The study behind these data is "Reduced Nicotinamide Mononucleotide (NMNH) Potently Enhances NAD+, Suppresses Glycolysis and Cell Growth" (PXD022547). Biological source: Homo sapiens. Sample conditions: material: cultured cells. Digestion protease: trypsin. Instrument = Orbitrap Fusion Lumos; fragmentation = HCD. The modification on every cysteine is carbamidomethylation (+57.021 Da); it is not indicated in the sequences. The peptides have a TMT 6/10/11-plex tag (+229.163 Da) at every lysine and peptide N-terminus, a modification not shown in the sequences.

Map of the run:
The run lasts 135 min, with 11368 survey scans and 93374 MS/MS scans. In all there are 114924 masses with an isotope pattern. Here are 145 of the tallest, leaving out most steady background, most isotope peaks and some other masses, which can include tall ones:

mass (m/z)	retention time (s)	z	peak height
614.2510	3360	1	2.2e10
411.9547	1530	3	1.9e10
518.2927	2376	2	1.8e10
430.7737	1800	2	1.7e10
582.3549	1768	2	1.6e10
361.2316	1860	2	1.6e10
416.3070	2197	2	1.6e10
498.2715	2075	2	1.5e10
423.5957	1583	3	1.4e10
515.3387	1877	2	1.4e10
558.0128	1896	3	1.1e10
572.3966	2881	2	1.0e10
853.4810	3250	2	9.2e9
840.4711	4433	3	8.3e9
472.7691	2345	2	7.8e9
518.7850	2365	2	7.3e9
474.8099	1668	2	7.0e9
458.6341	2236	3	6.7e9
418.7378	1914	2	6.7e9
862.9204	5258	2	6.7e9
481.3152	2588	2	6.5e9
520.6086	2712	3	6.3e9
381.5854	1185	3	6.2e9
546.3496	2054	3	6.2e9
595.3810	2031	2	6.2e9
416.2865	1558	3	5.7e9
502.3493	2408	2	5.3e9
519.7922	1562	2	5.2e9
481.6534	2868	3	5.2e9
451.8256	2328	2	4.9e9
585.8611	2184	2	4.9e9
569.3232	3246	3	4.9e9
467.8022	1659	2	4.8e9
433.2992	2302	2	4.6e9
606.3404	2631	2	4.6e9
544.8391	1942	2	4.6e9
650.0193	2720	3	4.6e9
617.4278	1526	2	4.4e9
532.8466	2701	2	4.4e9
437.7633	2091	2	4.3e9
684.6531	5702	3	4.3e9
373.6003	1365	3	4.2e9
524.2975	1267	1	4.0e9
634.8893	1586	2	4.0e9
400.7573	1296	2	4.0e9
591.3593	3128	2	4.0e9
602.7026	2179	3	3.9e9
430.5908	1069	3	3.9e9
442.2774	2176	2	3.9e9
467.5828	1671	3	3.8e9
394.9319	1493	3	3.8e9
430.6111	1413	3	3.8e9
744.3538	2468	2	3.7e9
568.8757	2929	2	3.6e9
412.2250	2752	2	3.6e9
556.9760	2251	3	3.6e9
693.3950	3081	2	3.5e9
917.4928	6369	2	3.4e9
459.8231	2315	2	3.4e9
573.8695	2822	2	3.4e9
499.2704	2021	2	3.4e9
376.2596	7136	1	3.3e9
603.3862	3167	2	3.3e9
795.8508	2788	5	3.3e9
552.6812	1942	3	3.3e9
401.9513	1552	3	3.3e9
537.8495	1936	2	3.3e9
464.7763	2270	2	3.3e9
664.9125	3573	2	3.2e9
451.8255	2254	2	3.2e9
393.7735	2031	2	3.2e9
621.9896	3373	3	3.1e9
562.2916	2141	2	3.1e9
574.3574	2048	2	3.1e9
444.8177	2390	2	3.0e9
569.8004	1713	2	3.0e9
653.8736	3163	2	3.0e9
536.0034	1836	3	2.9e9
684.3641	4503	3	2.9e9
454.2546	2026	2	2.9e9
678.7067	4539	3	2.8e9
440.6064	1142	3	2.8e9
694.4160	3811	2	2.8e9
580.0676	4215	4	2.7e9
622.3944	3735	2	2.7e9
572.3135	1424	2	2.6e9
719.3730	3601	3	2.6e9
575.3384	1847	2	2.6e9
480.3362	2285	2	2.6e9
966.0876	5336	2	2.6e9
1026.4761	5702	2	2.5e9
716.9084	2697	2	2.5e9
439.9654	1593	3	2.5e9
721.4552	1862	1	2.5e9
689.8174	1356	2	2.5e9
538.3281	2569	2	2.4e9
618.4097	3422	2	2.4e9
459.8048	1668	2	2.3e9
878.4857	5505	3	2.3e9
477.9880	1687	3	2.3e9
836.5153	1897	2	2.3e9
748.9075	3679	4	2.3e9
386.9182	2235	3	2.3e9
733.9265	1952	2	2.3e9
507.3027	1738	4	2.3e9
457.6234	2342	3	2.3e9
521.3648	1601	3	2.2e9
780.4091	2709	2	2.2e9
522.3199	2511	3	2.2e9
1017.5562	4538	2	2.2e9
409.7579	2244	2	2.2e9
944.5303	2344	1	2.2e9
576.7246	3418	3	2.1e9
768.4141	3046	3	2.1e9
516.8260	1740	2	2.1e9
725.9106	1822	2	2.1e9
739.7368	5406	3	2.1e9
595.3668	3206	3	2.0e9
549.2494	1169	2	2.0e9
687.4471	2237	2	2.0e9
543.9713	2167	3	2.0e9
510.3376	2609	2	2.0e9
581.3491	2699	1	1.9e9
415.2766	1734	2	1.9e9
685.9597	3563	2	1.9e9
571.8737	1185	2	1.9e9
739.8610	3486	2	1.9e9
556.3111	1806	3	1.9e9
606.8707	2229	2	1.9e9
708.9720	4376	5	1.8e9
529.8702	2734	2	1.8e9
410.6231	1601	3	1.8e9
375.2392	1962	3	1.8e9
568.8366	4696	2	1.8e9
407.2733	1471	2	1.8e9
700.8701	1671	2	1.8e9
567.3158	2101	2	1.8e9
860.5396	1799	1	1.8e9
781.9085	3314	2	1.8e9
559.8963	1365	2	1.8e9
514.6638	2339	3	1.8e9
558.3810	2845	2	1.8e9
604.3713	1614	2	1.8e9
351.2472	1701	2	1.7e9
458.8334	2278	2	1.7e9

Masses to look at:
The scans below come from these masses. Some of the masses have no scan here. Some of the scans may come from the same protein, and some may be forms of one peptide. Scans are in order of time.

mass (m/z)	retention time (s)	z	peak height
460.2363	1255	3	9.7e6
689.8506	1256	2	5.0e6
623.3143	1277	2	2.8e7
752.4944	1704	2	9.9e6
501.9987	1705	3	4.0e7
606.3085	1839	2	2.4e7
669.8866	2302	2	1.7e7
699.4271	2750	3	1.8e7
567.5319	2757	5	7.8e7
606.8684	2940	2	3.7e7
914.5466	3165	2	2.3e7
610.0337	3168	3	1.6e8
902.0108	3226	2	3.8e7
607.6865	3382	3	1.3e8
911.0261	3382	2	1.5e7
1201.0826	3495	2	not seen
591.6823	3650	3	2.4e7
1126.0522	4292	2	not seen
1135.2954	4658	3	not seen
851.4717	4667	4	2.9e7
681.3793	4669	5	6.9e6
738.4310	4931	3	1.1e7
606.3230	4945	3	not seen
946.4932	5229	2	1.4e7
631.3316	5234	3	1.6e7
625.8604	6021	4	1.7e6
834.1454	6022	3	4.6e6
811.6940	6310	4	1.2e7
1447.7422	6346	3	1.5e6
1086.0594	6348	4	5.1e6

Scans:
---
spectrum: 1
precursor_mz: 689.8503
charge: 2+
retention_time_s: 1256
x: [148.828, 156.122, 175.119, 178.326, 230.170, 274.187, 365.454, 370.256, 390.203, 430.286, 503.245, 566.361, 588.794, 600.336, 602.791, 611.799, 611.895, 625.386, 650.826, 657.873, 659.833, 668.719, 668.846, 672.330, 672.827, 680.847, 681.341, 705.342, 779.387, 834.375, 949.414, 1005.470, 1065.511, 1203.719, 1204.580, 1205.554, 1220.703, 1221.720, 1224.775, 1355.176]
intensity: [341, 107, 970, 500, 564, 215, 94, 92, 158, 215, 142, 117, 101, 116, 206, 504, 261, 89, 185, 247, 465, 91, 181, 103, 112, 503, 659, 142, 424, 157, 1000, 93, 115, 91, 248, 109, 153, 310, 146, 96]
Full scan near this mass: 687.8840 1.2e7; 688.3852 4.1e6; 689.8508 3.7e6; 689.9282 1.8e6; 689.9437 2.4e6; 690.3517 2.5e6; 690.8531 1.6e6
Fragment annotation: y1 at 175.12; y3 at 430.29; b4 at 705.34; b5 at 834.38; b6 at 949.41; b8 at 1204.58; b8^2+ at 602.79; p-18^2+ at 680.85; p-17^2+ at 681.34; intact tag at 230.17
Putative peptide: SQMEEDVRR - 0.85; alternatively other - 0.15

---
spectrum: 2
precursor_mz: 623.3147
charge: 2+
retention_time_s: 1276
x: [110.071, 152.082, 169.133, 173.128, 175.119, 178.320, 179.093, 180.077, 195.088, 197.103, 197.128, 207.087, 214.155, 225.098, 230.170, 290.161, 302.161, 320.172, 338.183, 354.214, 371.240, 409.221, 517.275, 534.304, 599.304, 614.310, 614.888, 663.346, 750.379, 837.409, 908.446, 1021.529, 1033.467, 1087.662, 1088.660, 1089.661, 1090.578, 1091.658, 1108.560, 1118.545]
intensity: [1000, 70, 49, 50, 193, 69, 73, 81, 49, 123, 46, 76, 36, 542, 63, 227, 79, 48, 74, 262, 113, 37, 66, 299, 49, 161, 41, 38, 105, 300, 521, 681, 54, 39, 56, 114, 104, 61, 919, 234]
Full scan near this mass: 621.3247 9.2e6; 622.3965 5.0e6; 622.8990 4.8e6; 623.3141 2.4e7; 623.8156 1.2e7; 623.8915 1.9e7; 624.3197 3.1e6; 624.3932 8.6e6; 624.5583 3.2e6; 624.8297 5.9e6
Fragment annotation: none made
Putative peptide: no confident match

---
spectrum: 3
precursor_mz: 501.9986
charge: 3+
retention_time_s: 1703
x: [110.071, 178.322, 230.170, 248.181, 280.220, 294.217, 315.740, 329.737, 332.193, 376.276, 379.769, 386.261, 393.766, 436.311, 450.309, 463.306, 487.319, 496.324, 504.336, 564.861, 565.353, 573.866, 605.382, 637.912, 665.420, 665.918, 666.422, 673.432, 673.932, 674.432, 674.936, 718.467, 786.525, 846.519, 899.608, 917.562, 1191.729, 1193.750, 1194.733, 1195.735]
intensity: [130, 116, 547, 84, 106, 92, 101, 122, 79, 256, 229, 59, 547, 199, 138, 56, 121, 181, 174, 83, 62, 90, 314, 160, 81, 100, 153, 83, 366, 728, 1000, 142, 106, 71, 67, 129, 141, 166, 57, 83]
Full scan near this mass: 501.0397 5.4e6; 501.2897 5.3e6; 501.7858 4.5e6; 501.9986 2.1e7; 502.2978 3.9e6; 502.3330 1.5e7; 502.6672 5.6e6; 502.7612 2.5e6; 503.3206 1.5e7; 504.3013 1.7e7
Fragment annotation: y1 at 376.28; y4 at 718.47; y5 at 846.52; y6 at 917.56; b1^2+ at 294.22; b2^2+ at 329.74; b3 at 786.53; b3^2+ at 393.77; b6^2+ at 564.86; p-17^3+ at 496.32; intact tag at 230.17
Putative peptide: KAQTQLK - 0.90

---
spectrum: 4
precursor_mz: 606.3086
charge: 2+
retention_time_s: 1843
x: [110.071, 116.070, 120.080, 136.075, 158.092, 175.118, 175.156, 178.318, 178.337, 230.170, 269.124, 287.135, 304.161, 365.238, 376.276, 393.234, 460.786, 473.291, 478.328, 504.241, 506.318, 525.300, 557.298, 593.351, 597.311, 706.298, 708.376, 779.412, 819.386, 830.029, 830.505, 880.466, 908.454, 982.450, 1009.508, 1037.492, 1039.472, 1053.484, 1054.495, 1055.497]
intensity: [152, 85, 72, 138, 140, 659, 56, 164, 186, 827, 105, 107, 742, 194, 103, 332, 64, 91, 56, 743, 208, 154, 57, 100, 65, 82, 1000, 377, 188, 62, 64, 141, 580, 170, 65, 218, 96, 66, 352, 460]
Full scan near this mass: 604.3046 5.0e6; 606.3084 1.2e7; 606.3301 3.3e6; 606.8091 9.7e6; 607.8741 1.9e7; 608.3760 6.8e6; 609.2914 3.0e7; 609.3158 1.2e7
Fragment annotation: y1 at 175.12; y2 at 304.16; y4 at 504.24; y6 at 706.30; y7 at 819.39; b1 at 393.23; b2 at 506.32; b3 at 593.35; b4 at 708.38; b5 at 779.41; b6 at 908.45; b7 at 1037.49; y1-17 at 158.09; y2-17 at 287.14; a1 at 365.24; a2 at 478.33; a6 at 880.47; a7 at 1009.51; Y immonium at 136.08; intact tag at 230.17
Putative peptide: YLSDAEER - 0.99

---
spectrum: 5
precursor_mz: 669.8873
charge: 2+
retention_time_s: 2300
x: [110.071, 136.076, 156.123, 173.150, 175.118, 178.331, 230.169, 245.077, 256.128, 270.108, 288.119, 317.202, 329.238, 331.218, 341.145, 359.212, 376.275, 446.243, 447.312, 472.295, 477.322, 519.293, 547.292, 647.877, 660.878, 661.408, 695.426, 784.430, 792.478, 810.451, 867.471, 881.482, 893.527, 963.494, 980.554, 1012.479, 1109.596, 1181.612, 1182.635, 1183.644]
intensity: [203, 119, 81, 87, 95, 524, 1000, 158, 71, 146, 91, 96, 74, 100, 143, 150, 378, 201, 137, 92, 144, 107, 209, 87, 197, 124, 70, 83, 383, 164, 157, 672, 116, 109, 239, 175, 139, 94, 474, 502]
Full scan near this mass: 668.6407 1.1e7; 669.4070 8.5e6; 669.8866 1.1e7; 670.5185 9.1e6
Fragment annotation: y1 at 376.28; y2 at 447.31; y4 at 695.43; y5 at 792.48; y6 at 893.53; b1 at 317.20; b2 at 446.24; b3 at 547.29; b7 at 963.49; a3 at 519.29; p-18^2+ at 660.88; intact tag at 230.17
Putative peptide: SETPTFAK - 0.99

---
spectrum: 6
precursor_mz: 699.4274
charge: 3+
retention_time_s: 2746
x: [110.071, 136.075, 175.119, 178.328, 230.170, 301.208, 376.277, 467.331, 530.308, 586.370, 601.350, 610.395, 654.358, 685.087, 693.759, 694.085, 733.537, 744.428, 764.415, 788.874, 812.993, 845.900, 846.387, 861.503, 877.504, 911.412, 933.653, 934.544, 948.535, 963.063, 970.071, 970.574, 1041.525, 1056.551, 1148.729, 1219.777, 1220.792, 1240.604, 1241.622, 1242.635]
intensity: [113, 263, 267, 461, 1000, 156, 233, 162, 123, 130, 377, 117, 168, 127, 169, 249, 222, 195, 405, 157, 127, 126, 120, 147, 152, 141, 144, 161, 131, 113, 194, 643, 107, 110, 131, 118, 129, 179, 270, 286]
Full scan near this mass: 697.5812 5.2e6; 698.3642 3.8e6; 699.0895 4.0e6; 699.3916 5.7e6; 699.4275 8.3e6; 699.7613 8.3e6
Fragment annotation: y1 at 376.28; y2 at 733.54; y4 at 933.65; y4^2+ at 467.33; y6 at 1148.73; y7 at 1219.78; y7^2+ at 610.40; b1 at 301.21; b4 at 530.31; b5 at 601.35; b6 at 764.42; b7 at 877.50; b8 at 948.54; p-17^3+ at 693.76; Y immonium at 136.08; intact tag at 230.17
Putative peptide: ATAGAYIASQTVKK - 0.99

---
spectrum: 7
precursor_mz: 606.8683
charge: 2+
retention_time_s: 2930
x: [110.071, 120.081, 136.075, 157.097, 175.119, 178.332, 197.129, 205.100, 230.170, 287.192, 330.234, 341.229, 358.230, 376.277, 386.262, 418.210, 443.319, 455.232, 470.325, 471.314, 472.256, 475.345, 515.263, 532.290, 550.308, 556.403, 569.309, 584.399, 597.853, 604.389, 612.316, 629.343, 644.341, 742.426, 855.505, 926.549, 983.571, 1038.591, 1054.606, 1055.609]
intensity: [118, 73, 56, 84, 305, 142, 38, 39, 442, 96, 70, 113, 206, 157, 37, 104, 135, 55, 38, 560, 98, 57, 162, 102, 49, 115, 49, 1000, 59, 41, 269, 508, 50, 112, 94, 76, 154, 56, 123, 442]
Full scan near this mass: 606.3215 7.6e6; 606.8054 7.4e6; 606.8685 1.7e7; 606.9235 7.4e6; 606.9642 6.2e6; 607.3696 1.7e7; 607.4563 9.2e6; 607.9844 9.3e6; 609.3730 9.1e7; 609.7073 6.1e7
Fragment annotation: y1 at 175.12; y4 at 532.29; y5 at 629.34; y6 at 742.43; y7 at 855.51; y8 at 926.55; b1 at 287.19; b2 at 358.23; b3 at 471.31; b4 at 584.40; y3-17 at 418.21; y4-17 at 515.26; y5-17 at 612.32; a2 at 330.23; a3 at 443.32; a4 at 556.40; internal-PPPY at 455.23; Y immonium at 136.08; intact tag at 230.17
Putative peptide: GALLPPPYR - 0.99

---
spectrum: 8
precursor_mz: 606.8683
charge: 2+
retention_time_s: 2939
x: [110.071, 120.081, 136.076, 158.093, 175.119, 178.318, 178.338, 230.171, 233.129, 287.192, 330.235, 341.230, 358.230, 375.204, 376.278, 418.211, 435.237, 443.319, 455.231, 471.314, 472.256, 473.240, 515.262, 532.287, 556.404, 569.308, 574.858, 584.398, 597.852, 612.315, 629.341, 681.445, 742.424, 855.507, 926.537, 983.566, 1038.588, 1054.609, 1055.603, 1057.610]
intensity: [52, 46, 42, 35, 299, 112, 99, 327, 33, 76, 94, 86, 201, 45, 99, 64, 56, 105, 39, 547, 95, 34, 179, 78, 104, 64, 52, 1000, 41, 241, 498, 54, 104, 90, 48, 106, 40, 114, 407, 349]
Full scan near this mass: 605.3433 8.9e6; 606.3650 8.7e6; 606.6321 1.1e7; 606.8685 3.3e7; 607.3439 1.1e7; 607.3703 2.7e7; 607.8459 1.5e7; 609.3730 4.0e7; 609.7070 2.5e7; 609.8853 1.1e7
Same precursor as scan 7 and at about the same time. Recurring here: scan 7's b2, b3, b4, y1, y4, y5, y6 and y7.
Fragment annotation: y1 at 175.12; y3 at 435.24; y4 at 532.29; y5 at 629.34; y6 at 742.42; y7 at 855.51; b1 at 287.19; b2 at 358.23; b3 at 471.31; b4 at 584.40; b5 at 681.45; y1-17 at 158.09; y3-17 at 418.21; y4-17 at 515.26; y5-17 at 612.32; a2 at 330.24; a3 at 443.32; a4 at 556.40; internal-PPPY at 455.23; Y immonium at 136.08; intact tag at 230.17
Putative peptide: GALLPPPYR - 0.99

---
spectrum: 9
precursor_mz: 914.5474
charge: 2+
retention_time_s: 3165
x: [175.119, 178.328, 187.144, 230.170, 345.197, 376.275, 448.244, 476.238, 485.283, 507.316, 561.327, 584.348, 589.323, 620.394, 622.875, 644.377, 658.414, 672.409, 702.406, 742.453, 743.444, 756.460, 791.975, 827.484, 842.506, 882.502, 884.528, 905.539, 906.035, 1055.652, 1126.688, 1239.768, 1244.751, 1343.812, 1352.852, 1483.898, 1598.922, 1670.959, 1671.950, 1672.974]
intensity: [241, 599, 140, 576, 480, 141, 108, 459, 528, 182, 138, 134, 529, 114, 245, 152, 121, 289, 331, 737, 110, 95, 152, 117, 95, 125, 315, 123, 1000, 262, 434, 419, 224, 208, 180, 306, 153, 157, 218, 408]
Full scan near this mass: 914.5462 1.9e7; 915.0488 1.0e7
Fragment annotation: y1 at 175.12; y5 at 485.28; y6 at 584.35; y8 at 1055.65; y9 at 1126.69; y10 at 1239.77; y10^2+ at 620.39; y11 at 1352.85; y12 at 1483.90; y12^2+ at 742.45; b1 at 345.20; b2 at 476.24; b3 at 589.32; b4 at 702.41; b7 at 1244.75; b7^2+ at 622.88; b8 at 1343.81; b8^2+ at 672.41; b10^2+ at 756.46; b11^2+ at 791.98; b12^2+ at 827.48; a2 at 448.24; a3 at 561.33; p-18^2+ at 905.54; p-17^2+ at 906.04; intact tag at 230.17
Putative peptide: DMLLANKVPAAAR - 0.99

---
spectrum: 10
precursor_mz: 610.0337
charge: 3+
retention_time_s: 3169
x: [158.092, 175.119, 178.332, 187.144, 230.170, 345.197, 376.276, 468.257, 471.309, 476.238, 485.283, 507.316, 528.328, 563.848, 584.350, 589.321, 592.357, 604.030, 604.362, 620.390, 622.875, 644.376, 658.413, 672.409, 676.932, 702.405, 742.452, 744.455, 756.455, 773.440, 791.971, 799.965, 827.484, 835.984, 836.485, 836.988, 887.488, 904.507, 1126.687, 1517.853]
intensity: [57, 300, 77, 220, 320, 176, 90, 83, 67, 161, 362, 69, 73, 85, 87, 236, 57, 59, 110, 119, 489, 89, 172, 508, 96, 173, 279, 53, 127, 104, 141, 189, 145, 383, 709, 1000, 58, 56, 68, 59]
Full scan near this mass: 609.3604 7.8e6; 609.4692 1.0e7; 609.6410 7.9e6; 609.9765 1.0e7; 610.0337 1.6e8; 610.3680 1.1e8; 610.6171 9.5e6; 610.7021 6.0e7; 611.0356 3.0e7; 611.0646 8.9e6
Same neutral mass as scan 9, in a different charge state and at about the same time. The peaks in common include scan 9's b11^2+, b12^2+, y1, y5, y6, y9, y10^2+ and y12^2+.
Fragment annotation: y1 at 175.12; y5 at 485.28; y6 at 584.35; y7^2+ at 471.31; y8^2+ at 528.33; y9 at 1126.69; y9^2+ at 563.85; y10^2+ at 620.39; y11^2+ at 676.93; y12^2+ at 742.45; b1 at 345.20; b2 at 476.24; b3 at 589.32; b4 at 702.41; b5 at 773.44; b6 at 887.49; b7^2+ at 622.88; b8^2+ at 672.41; b10^2+ at 756.46; b11^2+ at 791.97; b12^2+ at 827.48; y1-17 at 158.09; y5-17 at 468.26; p-18^3+ at 604.03; p-17^3+ at 604.36; intact tag at 230.17
Putative peptide: DMLLANKVPAAAR - 0.99

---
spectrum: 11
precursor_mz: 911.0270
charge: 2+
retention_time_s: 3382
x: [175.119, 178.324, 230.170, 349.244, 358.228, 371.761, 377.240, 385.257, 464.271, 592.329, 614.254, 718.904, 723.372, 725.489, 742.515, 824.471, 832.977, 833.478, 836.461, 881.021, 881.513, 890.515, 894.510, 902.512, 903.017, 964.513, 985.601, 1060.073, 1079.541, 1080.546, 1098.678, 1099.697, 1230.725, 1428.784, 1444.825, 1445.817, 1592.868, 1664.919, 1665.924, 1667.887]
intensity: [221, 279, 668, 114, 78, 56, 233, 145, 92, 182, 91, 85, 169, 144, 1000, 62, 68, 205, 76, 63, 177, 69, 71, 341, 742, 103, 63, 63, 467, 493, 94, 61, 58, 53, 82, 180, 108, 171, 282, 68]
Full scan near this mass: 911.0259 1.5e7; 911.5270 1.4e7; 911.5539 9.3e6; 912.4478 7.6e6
Fragment annotation: y1 at 175.12; y3 at 385.26; y4 at 742.52; y6 at 985.60; y7 at 1098.68; y10 at 1444.83; b1 at 377.24; b2 at 464.27; b3 at 592.33; b4 at 723.37; b5 at 836.46; b6 at 964.51; b7 at 1079.54; b8^2+ at 718.90; y4-17 at 725.49; a1 at 349.24; p-17^2+ at 902.51; intact tag at 230.17; b7 M+1 at 1080.55
Putative peptide: FSQMLQDKPLR - 0.99

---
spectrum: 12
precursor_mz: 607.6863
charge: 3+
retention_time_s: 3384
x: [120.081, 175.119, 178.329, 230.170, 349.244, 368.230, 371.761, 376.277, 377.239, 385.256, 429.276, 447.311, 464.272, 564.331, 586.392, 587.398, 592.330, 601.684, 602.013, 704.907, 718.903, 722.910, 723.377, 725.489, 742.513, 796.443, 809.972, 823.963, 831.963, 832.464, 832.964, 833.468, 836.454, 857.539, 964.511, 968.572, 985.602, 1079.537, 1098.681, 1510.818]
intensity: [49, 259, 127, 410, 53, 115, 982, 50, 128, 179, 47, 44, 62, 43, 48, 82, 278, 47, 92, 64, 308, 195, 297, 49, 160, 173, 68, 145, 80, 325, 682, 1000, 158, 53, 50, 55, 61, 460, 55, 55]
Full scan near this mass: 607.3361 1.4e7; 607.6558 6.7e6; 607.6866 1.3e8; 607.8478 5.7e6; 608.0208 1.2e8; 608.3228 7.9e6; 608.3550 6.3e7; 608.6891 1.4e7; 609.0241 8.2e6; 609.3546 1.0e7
Same neutral mass as scan 11, in a different charge state and at about the same time. Recurring here: that scan's b6, b7, b8^2+, y1, y3, y4, y6 and y7.
Fragment annotation: y1 at 175.12; y3 at 385.26; y4 at 742.51; y4^2+ at 371.76; y5 at 857.54; y5^2+ at 429.28; y6 at 985.60; y7 at 1098.68; y10^2+ at 722.91; b1 at 377.24; b2 at 464.27; b3 at 592.33; b4 at 723.38; b5 at 836.45; b6 at 964.51; b7 at 1079.54; b8^2+ at 718.90; b10^2+ at 823.96; y3-17 at 368.23; y4-17 at 725.49; y6-17 at 968.57; a1 at 349.24; a3 at 564.33; p-18^3+ at 601.68; p-17^3+ at 602.01; F immonium at 120.08; intact tag at 230.17
Putative peptide: FSQMLQDKPLR - 0.99

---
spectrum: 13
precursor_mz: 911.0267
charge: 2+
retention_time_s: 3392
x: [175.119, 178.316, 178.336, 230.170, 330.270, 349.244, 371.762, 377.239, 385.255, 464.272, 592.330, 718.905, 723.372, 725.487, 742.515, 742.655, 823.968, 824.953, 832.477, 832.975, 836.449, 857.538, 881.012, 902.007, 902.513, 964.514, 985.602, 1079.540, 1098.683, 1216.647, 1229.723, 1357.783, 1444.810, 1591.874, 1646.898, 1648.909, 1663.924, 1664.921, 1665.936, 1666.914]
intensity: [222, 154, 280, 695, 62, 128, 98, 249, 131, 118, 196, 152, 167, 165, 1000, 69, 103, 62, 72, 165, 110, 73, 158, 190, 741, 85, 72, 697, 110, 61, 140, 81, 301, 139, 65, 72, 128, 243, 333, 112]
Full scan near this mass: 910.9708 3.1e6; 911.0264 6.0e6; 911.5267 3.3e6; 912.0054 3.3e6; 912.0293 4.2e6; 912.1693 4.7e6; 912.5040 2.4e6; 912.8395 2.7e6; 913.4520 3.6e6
Same precursor as scan 11 and at about the same time. Recurring here: scan 11's b7, b8^2+, y1, y3, y4, y6, y7 and y10.
Fragment annotation: y1 at 175.12; y3 at 385.26; y4 at 742.52; y5 at 857.54; y6 at 985.60; y7 at 1098.68; y8 at 1229.72; y9 at 1357.78; y10 at 1444.81; b1 at 377.24; b2 at 464.27; b3 at 592.33; b4 at 723.37; b5 at 836.45; b6 at 964.51; b7 at 1079.54; b8^2+ at 718.91; b10^2+ at 823.97; y4-17 at 725.49; a1 at 349.24; p-17^2+ at 902.51; intact tag at 230.17
Putative peptide: FSQMLQDKPLR - 0.99

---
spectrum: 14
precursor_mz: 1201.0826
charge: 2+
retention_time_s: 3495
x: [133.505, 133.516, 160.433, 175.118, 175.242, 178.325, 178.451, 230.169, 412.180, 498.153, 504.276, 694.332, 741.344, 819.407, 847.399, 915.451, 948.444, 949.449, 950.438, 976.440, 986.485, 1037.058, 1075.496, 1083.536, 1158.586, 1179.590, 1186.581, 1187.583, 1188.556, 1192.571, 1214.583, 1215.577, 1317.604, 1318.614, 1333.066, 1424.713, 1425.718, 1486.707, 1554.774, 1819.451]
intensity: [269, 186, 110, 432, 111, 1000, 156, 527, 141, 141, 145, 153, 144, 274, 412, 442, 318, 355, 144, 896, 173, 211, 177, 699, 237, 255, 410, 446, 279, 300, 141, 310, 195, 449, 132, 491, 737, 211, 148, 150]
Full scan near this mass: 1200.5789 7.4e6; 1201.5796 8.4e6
Fragment annotation: none made
Putative peptide: not identified

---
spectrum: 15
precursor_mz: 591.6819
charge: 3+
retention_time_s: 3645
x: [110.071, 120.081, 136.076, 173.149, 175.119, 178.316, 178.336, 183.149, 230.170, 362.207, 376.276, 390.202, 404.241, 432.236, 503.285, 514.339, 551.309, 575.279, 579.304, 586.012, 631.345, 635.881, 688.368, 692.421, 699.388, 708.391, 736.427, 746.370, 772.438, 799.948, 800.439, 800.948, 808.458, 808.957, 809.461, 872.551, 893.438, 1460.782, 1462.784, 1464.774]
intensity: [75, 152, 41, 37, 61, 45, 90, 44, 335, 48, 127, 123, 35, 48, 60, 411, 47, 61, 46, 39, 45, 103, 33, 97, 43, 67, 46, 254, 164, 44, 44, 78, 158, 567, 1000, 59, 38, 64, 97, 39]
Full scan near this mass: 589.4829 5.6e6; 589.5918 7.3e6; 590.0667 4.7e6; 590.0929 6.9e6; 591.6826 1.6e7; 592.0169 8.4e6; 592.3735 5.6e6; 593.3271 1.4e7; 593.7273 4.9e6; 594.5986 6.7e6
Fragment annotation: y1 at 376.28; y4^2+ at 514.34; y6^2+ at 635.88; y7^2+ at 692.42; b1 at 390.20; b2 at 503.29; b3 at 631.35; b4 at 746.37; b5 at 893.44; b7^2+ at 699.39; a1 at 362.21; p-17^3+ at 586.01; F immonium at 120.08; intact tag at 230.17
Putative peptide: CIQDFFKK - 0.99

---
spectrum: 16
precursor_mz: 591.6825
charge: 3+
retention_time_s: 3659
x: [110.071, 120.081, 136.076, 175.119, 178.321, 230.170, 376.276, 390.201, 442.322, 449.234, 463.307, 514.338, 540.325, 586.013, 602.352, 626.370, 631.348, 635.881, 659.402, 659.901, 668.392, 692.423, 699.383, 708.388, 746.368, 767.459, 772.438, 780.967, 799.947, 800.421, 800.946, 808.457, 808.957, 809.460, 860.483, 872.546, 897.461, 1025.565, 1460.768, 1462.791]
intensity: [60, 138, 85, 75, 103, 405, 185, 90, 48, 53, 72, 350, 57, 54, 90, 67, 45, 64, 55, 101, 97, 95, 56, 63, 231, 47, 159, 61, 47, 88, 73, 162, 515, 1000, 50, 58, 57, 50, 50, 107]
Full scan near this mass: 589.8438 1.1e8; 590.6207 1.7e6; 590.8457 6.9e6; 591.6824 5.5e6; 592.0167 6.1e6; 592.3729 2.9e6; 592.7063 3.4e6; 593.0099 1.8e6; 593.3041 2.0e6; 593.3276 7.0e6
Same precursor as scan 15 and at about the same time. The peaks in common include scan 15's b1, b3, b4, b7^2+, y1, y4^2+, y6^2+ and y7^2+.
Fragment annotation: y1 at 376.28; y4^2+ at 514.34; y6^2+ at 635.88; y7^2+ at 692.42; b1 at 390.20; b3 at 631.35; b4 at 746.37; b7^2+ at 699.38; p-17^3+ at 586.01; F immonium at 120.08; intact tag at 230.17
Putative peptide: CIQDFFKK - 0.99

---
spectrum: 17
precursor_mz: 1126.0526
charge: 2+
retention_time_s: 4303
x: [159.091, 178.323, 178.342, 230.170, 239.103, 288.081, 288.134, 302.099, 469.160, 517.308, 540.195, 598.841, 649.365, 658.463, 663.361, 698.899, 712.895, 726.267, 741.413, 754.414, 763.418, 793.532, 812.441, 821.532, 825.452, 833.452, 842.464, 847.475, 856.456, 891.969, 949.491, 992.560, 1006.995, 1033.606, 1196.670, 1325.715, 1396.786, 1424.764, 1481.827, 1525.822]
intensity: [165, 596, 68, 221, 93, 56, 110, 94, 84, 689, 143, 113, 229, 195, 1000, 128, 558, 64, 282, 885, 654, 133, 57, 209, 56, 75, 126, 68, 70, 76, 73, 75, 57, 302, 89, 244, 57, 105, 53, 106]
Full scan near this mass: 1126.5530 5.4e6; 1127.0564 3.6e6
Fragment annotation: y2 at 239.10; y4 at 469.16; y5 at 540.20; y6 at 726.27; b2 at 658.46; b3 at 821.53; b5 at 1033.61; b6 at 1196.67; b7 at 1325.72; b7^2+ at 663.36; b8 at 1424.76; b8^2+ at 712.90; b9 at 1525.82; b9^2+ at 763.42; b10^2+ at 856.46; b11^2+ at 891.97; b12^2+ at 949.49; b13^2+ at 1007.00; b9-18^2+ at 754.41; a3 at 793.53; a8 at 1396.79; internal-N(deam)DG at 288.08; internal-TW at 288.13; internal-AN(deam)D at 302.10; W immonium at 159.09; intact tag at 230.17
Putative peptide: AKYPDYEVTWAN(deam)DGY - 0.99

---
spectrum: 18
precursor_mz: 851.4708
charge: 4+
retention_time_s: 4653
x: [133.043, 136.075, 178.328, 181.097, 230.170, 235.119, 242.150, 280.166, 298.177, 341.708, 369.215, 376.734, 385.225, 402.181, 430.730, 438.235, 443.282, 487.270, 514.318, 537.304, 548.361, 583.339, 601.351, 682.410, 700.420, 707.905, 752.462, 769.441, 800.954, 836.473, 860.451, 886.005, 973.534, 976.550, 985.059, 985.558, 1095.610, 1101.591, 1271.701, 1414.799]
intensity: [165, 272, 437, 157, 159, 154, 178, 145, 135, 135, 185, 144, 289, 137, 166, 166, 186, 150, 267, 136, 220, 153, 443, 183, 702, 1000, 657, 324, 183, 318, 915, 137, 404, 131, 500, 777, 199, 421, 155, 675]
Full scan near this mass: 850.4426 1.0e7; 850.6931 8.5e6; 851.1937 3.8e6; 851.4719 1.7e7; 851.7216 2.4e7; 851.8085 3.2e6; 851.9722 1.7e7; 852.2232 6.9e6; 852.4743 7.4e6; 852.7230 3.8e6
Fragment annotation: y4 at 752.46; y4^2+ at 376.73; y10 at 1414.80; y10^2+ at 707.91; y12^2+ at 800.95; y13^2+ at 836.47; y14^2+ at 886.01; y16^2+ at 985.06; b2 at 443.28; b3 at 514.32; b4 at 601.35; b5 at 700.42; b6 at 860.45; b7 at 973.53; b8 at 1101.59; b10 at 1271.70; y16-17^2+ at 976.55; b4-18 at 583.34; b5-18 at 682.41; internal-PH at 235.12; internal-LQ at 242.15; internal-PTV-18 at 280.17; internal-PTV at 298.18; internal-PTVA at 369.22; internal-CLQ at 402.18; C(cam) immonium at 133.04; Y immonium at 136.08; intact tag at 230.17; y16^2+ M+1 at 985.56
Putative peptide: NVASVCLQIGYPTVASVPHSIIN(deam)GYKR - 0.98

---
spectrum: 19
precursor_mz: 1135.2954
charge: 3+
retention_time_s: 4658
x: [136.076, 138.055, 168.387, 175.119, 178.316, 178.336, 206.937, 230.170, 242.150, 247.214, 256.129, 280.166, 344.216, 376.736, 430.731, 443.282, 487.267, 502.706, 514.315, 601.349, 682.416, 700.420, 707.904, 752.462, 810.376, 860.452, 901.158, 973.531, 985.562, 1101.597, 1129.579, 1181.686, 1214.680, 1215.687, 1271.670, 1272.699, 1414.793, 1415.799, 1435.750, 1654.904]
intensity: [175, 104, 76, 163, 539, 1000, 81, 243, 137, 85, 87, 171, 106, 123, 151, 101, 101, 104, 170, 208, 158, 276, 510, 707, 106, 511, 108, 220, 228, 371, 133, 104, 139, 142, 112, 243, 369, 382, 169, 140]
Fragment annotation: y1 at 175.12; y4 at 752.46; y4^2+ at 376.74; y10 at 1414.79; y10^2+ at 707.90; y20^2+ at 1215.69; b1 at 344.22; b2 at 443.28; b3 at 514.32; b4 at 601.35; b5 at 700.42; b6 at 860.45; b7 at 973.53; b8 at 1101.60; b9 at 1214.68; y13-17 at 1654.90; b5-18 at 682.42; internal-LQ at 242.15; Y immonium at 136.08; intact tag at 230.17; y10 M+1 at 1415.80
Putative peptide: NVASVCLQIGYPTVASVPHSIIN(deam)GYKR isolated at M+1 - 0.90

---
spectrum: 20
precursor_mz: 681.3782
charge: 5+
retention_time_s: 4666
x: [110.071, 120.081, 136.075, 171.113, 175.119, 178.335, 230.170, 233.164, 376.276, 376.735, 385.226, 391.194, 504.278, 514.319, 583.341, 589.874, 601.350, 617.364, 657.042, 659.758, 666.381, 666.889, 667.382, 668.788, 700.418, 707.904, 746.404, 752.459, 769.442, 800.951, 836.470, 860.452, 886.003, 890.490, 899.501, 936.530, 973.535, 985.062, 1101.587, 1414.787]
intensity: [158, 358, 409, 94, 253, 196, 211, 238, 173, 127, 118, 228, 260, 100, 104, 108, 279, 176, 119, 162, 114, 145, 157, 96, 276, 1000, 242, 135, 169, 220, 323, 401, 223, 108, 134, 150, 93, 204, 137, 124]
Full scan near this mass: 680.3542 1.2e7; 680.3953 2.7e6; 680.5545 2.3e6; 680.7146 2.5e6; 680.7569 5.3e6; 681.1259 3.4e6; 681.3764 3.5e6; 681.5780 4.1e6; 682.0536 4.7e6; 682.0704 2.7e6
Same neutral mass as scan 18, in a different charge state and at about the same time. Shared peaks include scan 18's y4, y4^2+, y10, y10^2+, y12^2+, y13^2+, y14^2+ and y16^2+.
Fragment annotation: y1 at 175.12; y4 at 752.46; y4^2+ at 376.74; y10 at 1414.79; y10^2+ at 707.90; y12^2+ at 800.95; y13^2+ at 836.47; y14^2+ at 886.00; y15^2+ at 936.53; y16^2+ at 985.06; y16^3+ at 657.04; b3 at 514.32; b4 at 601.35; b5 at 700.42; b6 at 860.45; b7 at 973.54; b8 at 1101.59; b4-18 at 583.34; internal-VA at 171.11; H immonium at 110.07; Y immonium at 136.08; intact tag at 230.17
Putative peptide: NVASVCLQIGYPTVASVPHSIIN(deam)GYKR - 0.98

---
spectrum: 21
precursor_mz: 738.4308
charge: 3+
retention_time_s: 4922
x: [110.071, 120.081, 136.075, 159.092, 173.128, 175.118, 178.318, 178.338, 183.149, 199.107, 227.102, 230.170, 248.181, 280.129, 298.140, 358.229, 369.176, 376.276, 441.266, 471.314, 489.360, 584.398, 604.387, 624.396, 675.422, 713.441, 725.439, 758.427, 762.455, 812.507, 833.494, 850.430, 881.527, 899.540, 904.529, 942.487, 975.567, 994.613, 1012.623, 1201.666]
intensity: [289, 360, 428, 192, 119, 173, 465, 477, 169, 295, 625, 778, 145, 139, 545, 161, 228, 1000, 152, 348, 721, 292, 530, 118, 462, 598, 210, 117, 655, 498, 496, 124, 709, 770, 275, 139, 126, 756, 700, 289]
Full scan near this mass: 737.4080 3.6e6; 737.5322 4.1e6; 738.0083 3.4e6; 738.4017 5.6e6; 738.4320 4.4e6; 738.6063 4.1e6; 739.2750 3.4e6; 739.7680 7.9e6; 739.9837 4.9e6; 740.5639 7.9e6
Fragment annotation: y1 at 376.28; y2 at 489.36; y3 at 604.39; y4 at 675.42; y5 at 762.46; y6 at 833.49; y7 at 904.53; y8 at 975.57; y10 at 1201.67; b1 at 358.23; b2 at 471.31; b3 at 584.40; b4 at 713.44; b5 at 812.51; b6 at 899.54; b7 at 1012.62; b6-18 at 881.53; b7-18 at 994.61; internal-PE-28 at 199.11; internal-PE at 227.10; internal-PEA-18 at 280.13; internal-PEA at 298.14; internal-PEAA at 369.18; intact tag at 230.17
Putative peptide: QIIEVSLPEAAASADLK - 0.99

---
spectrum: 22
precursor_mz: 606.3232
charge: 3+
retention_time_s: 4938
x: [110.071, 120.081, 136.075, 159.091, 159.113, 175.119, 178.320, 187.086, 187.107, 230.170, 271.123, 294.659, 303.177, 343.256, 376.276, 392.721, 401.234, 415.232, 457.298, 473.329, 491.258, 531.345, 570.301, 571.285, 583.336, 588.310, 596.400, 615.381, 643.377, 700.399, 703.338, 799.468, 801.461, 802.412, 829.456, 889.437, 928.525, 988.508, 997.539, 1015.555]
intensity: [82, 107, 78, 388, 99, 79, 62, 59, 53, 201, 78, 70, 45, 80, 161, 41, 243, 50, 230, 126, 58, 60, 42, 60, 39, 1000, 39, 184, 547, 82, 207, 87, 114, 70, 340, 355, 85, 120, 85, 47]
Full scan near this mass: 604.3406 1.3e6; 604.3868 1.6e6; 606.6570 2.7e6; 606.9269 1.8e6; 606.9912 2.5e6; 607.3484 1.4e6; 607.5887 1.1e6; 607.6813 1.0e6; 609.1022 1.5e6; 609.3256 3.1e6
Fragment annotation: y1 at 175.12; y2 at 303.18; y4 at 491.26; y5 at 588.31; y5^2+ at 294.66; y6 at 703.34; y7 at 802.41; y8 at 889.44; y9 at 988.51; b1 at 343.26; b2 at 457.30; b3 at 643.38; b4 at 829.46; b5 at 928.53; b6 at 1015.56; y5-18 at 570.30; y5-17 at 571.29; b6-18 at 997.54; a3 at 615.38; a4 at 801.46; internal-VS-28 at 159.11; internal-VS at 187.11; W immonium at 159.09; intact tag at 230.17
Putative peptide: LNWWVSVDPTSQR - 0.99

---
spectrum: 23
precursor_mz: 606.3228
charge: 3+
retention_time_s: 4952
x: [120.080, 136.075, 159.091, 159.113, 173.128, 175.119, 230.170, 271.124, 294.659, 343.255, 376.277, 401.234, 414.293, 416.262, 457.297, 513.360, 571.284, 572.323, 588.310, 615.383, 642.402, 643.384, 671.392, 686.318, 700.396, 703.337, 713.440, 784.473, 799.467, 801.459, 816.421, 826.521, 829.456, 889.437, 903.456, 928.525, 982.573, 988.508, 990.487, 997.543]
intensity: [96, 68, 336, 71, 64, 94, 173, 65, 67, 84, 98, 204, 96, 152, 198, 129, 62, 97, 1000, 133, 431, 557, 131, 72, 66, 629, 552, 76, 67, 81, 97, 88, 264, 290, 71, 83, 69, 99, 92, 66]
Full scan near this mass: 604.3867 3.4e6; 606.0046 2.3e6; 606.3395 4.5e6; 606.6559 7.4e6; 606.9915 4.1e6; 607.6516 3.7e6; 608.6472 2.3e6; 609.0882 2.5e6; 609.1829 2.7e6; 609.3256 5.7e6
Same precursor as scan 22 and at about the same time. Shared peaks include scan 22's b4, b5, y1, y5, y5^2+, y6, y8 and y9.
Fragment annotation: y1 at 175.12; y5 at 588.31; y5^2+ at 294.66; y6 at 703.34; y8 at 889.44; y9 at 988.51; b1 at 343.26; b2 at 457.30; b4 at 829.46; b5 at 928.53; y5-17 at 571.28; b6-18 at 997.54; a3 at 615.38; a4 at 801.46; W immonium at 159.09; intact tag at 230.17
Putative peptide: LNWWVSVDPTSQR - 0.99
Another precursor seems to contribute: LAVEALSSLDGDLAGR, charge 3, m/z 606.01; its peaks: b2 at 414.29; y4 at 416.26; b3 at 513.36; b4 at 642.40; b5 at 713.44; y8 at 816.42; b6 at 826.52; y9 at 903.46; y10 at 990.49

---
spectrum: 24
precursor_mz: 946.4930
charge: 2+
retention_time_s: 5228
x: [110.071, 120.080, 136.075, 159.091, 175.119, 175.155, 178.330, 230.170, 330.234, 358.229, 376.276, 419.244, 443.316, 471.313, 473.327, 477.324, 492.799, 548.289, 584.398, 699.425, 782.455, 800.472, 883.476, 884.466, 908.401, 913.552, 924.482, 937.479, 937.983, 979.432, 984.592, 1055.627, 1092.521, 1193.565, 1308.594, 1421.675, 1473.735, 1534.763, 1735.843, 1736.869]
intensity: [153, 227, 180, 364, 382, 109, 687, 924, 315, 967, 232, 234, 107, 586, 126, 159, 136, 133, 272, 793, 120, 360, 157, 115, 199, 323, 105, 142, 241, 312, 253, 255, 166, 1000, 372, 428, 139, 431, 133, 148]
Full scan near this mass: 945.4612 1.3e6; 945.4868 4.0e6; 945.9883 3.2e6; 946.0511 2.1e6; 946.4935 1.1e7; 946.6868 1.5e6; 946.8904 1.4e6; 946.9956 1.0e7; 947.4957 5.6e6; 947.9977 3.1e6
Fragment annotation: y1 at 175.12; y3 at 419.24; y4 at 548.29; y7 at 908.40; y8 at 979.43; y9 at 1092.52; y10 at 1193.57; y11 at 1308.59; y12 at 1421.68; y13 at 1534.76; b1 at 358.23; b2 at 471.31; b3 at 584.40; b4 at 699.43; b5 at 800.47; b6 at 913.55; b7 at 984.59; b8 at 1055.63; b11 at 1473.74; b5-18 at 782.46; a1 at 330.23; a2 at 443.32; p-17^2+ at 937.98; intact tag at 230.17
Putative peptide: QLLDTIAACEEMLR - 0.99

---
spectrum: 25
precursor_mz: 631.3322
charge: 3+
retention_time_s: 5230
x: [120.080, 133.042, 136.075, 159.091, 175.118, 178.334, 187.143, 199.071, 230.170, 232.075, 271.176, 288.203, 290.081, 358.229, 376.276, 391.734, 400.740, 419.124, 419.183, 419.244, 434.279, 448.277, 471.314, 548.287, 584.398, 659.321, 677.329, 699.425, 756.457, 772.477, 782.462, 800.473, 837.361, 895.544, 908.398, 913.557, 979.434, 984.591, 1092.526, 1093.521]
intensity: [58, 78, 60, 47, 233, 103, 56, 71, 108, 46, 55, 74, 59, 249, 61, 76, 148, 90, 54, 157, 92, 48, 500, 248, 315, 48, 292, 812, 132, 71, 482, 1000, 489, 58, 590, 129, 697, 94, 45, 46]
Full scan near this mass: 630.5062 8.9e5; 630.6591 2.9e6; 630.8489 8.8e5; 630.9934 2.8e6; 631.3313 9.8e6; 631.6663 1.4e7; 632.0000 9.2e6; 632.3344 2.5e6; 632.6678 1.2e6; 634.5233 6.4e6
Same neutral mass as scan 24, in a different charge state and at about the same time. The peaks in common include scan 24's b6, b7, y1, y3, y4, y7, y8 and y9.
Fragment annotation: y1 at 175.12; y2 at 288.20; y3 at 419.24; y4 at 548.29; y5 at 677.33; y6 at 837.36; y6^2+ at 419.18; y7 at 908.40; y8 at 979.43; y9 at 1092.53; b1 at 358.23; b2 at 471.31; b3 at 584.40; b4 at 699.43; b5 at 800.47; b6 at 913.56; b7 at 984.59; y2-17 at 271.18; y5-18 at 659.32; b5-18 at 782.46; b6-18 at 895.54; a5 at 772.48; internal-AC at 232.08; internal-CE at 290.08; internal-CEE at 419.12; C(cam) immonium at 133.04; intact tag at 230.17; y9 M+1 at 1093.52
Putative peptide: QLLDTIAACEEMLR - 0.99

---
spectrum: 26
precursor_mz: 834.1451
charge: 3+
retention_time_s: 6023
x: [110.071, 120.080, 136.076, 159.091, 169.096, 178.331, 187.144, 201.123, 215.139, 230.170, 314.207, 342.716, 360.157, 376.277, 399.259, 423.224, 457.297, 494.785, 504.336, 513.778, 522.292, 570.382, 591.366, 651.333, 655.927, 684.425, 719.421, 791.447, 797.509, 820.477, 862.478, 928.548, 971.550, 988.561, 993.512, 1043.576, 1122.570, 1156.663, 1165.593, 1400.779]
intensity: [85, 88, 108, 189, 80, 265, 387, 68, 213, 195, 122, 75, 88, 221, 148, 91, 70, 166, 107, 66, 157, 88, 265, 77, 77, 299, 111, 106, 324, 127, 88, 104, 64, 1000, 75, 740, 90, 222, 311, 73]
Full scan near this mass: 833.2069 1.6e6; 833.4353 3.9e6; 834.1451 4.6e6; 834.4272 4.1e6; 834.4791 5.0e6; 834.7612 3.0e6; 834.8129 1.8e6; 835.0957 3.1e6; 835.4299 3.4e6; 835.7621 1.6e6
Fragment annotation: y1 at 376.28; y2 at 504.34; y3 at 591.37; y4 at 719.42; y5 at 820.48; y7 at 988.56; y7^2+ at 494.79; b2 at 457.30; b3 at 570.38; b4 at 684.43; b5 at 797.51; b6 at 928.55; b7 at 1043.58; b8 at 1156.66; internal-PA at 169.10; internal-LMD at 360.16; intact tag at 230.17
Putative peptide: VQLNLMDLVSGIPATQSQK - 0.99

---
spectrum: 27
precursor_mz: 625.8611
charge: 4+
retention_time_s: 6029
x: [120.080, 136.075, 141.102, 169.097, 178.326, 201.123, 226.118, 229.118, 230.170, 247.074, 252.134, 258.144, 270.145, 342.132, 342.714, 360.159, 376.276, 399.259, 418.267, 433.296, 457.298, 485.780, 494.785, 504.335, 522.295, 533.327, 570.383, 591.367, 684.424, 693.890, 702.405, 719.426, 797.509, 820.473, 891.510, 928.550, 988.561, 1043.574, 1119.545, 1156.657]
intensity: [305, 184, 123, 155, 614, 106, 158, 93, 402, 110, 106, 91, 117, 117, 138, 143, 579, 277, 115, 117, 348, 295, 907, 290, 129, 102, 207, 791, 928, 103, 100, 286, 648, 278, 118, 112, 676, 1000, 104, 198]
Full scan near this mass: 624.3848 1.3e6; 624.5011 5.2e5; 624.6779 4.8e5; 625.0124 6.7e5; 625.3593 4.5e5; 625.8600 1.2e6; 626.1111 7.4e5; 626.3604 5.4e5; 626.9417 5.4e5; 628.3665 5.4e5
The same neutral mass as scan 26, at another charge and at about the same time. Shared peaks include that scan's b8, y1, y2, y3, y4, y5, y7 and y7^2+.
Fragment annotation: y1 at 376.28; y2 at 504.34; y3 at 591.37; y4 at 719.43; y5 at 820.47; y6 at 891.51; y7 at 988.56; y7^2+ at 494.79; b2 at 457.30; b3 at 570.38; b4 at 684.42; b5 at 797.51; b6 at 928.55; b7 at 1043.57; b8 at 1156.66; y4-17 at 702.41; y7-18^2+ at 485.78; internal-PA-28 at 141.10; internal-PA at 169.10; internal-DL-28 at 201.12; internal-DL at 229.12; internal-MD at 247.07; internal-PAT-18 at 252.13; internal-SGI at 258.14; internal-PAT at 270.15; internal-LMD at 360.16; intact tag at 230.17
Putative peptide: VQLNLMDLVSGIPATQSQK - 0.99

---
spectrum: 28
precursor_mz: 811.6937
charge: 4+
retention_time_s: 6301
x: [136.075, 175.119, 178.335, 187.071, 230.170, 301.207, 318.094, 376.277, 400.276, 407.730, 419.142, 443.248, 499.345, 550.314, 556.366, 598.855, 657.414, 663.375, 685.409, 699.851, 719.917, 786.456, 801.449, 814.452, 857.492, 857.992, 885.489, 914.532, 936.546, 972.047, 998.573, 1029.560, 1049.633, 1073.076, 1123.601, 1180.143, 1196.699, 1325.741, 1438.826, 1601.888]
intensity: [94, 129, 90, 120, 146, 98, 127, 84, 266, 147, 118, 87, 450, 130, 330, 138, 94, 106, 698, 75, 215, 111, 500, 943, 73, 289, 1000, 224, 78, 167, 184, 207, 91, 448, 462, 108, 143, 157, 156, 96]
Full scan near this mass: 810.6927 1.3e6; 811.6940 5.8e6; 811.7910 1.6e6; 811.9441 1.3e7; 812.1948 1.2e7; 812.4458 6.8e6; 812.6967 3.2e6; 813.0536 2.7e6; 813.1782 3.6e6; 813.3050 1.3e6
Fragment annotation: y1 at 175.12; y5 at 936.55; y6 at 1049.63; y7 at 1196.70; y7^2+ at 598.86; y8 at 1325.74; y8^2+ at 663.38; y9 at 1438.83; y9^2+ at 719.92; y10 at 1601.89; y10^2+ at 801.45; y11^2+ at 857.99; y12^2+ at 914.53; y13^2+ at 972.05; y14^2+ at 1029.56; y15^2+ at 1073.08; y16^2+ at 1123.60; y17^2+ at 1180.14; b1 at 301.21; b2 at 400.28; b3 at 499.35; b4 at 556.37; b5 at 685.41; b6 at 814.45; b7 at 885.49; b8 at 998.57; a5 at 657.41; a6 at 786.46; a7 at 857.49; internal-GE at 187.07; internal-SDD at 318.09; internal-TSDD at 419.14; Y immonium at 136.08; intact tag at 230.17
Putative peptide: AVVGEEALTSDDLLYLEFLQKFER - 0.99

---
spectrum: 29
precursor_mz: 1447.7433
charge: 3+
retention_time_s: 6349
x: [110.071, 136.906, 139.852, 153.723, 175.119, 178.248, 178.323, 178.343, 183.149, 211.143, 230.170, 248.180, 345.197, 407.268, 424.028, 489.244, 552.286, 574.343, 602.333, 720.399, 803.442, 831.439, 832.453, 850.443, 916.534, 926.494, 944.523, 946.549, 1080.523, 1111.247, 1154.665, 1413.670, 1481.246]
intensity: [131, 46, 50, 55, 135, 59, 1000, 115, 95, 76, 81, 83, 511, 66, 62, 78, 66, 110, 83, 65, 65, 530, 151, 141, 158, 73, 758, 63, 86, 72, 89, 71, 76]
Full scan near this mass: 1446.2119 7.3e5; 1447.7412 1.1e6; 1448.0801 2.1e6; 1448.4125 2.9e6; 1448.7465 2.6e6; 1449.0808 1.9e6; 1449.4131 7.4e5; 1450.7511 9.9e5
Fragment annotation: y1 at 175.12; y7 at 850.44; y9 at 1080.52; b1 at 345.20; b3 at 489.24; b4 at 602.33; b6 at 831.44; b7 at 944.52; b9 at 1154.67; a4 at 574.34; a6 at 803.44; a7 at 916.53; internal-IP-28 at 183.15; internal-IP at 211.14; H immonium at 110.07; intact tag at 230.17
Putative peptide: N(deam)GSITQIPILTMPNDDITHPIPDLTGYITEGQIYVDR - 0.90

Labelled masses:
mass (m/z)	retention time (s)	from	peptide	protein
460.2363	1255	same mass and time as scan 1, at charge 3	SQMEEDVRR	LAMB3
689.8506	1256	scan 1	SQMEEDVRR	LAMB3
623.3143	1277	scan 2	unlabelled	-
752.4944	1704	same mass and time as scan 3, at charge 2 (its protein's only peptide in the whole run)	KAQTQLK	EPG5 (rests on one peptide)
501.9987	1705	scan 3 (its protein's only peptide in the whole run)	KAQTQLK	EPG5 (rests on one peptide)
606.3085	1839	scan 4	YLSDAEER	OTUD7B
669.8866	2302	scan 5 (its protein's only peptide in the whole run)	SETPTFAK	CDT1 (rests on one peptide)
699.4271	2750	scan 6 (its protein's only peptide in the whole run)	ATAGAYIASQTVKK	PSMB5 (rests on one peptide)
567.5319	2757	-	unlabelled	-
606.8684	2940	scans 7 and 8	GALLPPPYR	OTUD7B
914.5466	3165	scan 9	DMLLANKVPAAAR	RPLP0 (or a close relative)
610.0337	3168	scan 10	DMLLANKVPAAAR	RPLP0 (or a close relative)
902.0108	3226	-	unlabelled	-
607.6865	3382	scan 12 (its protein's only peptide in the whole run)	FSQMLQDKPLR	CCDC86 (rests on one peptide)
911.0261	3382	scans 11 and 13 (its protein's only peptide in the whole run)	FSQMLQDKPLR	CCDC86 (rests on one peptide)
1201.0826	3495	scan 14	unlabelled	-
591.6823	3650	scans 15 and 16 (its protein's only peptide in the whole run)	CIQDFFKK	CDC123 (rests on one peptide)
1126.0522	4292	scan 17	AKYPDYEVTWAN(deam)DGY	PHPT1
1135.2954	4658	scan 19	NVASVCLQIGYPTVASVPHSIIN(deam)GYKR isolated at M+1	RPLP0
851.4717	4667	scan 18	NVASVCLQIGYPTVASVPHSIIN(deam)GYKR	RPLP0
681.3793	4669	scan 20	NVASVCLQIGYPTVASVPHSIIN(deam)GYKR	RPLP0
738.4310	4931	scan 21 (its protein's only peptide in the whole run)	QIIEVSLPEAAASADLK	TCAF1 (rests on one peptide)
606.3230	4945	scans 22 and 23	LNWWVSVDPTSQR	OTUD7B
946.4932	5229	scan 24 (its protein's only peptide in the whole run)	QLLDTIAACEEMLR	C1orf122 (rests on one peptide)
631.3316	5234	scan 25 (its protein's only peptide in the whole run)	QLLDTIAACEEMLR	C1orf122 (rests on one peptide)
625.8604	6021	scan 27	VQLNLMDLVSGIPATQSQK	LAMB3
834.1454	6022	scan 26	VQLNLMDLVSGIPATQSQK	LAMB3
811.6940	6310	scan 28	AVVGEEALTSDDLLYLEFLQKFER	ATP6V1B2
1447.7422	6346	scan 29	N(deam)GSITQIPILTMPNDDITHPIPDLTGYITEGQIYVDR	ATP6V1B2
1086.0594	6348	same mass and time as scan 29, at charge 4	N(deam)GSITQIPILTMPNDDITHPIPDLTGYITEGQIYVDR	ATP6V1B2

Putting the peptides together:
- Scans 1, 26 and 27: 2 peptides of Laminin subunit beta-3 (LAMB3, Q13751). These scans cover residues 189-207 and 879-887 of its 1172 residues.
- Scans 4, 7, 8, 22 and 23: 3 peptides of OTU domain-containing protein 7B (OTUD7B, Q6GQQ9). These scans cover residues 170-182, 631-638 and 762-770 of its 843 residues.
- Scans 9, 10, 18, 19 and 20: 2 peptides of Large ribosomal subunit protein uL10 (RPLP0, P05388). These scans cover residues 100-112 and 221-247 of its 317 residues. 1 of the peptides could also come from a close relative.
- Scans 28 and 29: 2 peptides of V-type proton ATPase subunit B, brain isoform (ATP6V1B2, P21281). These scans cover residues 345-381 and 437-460 of its 511 residues.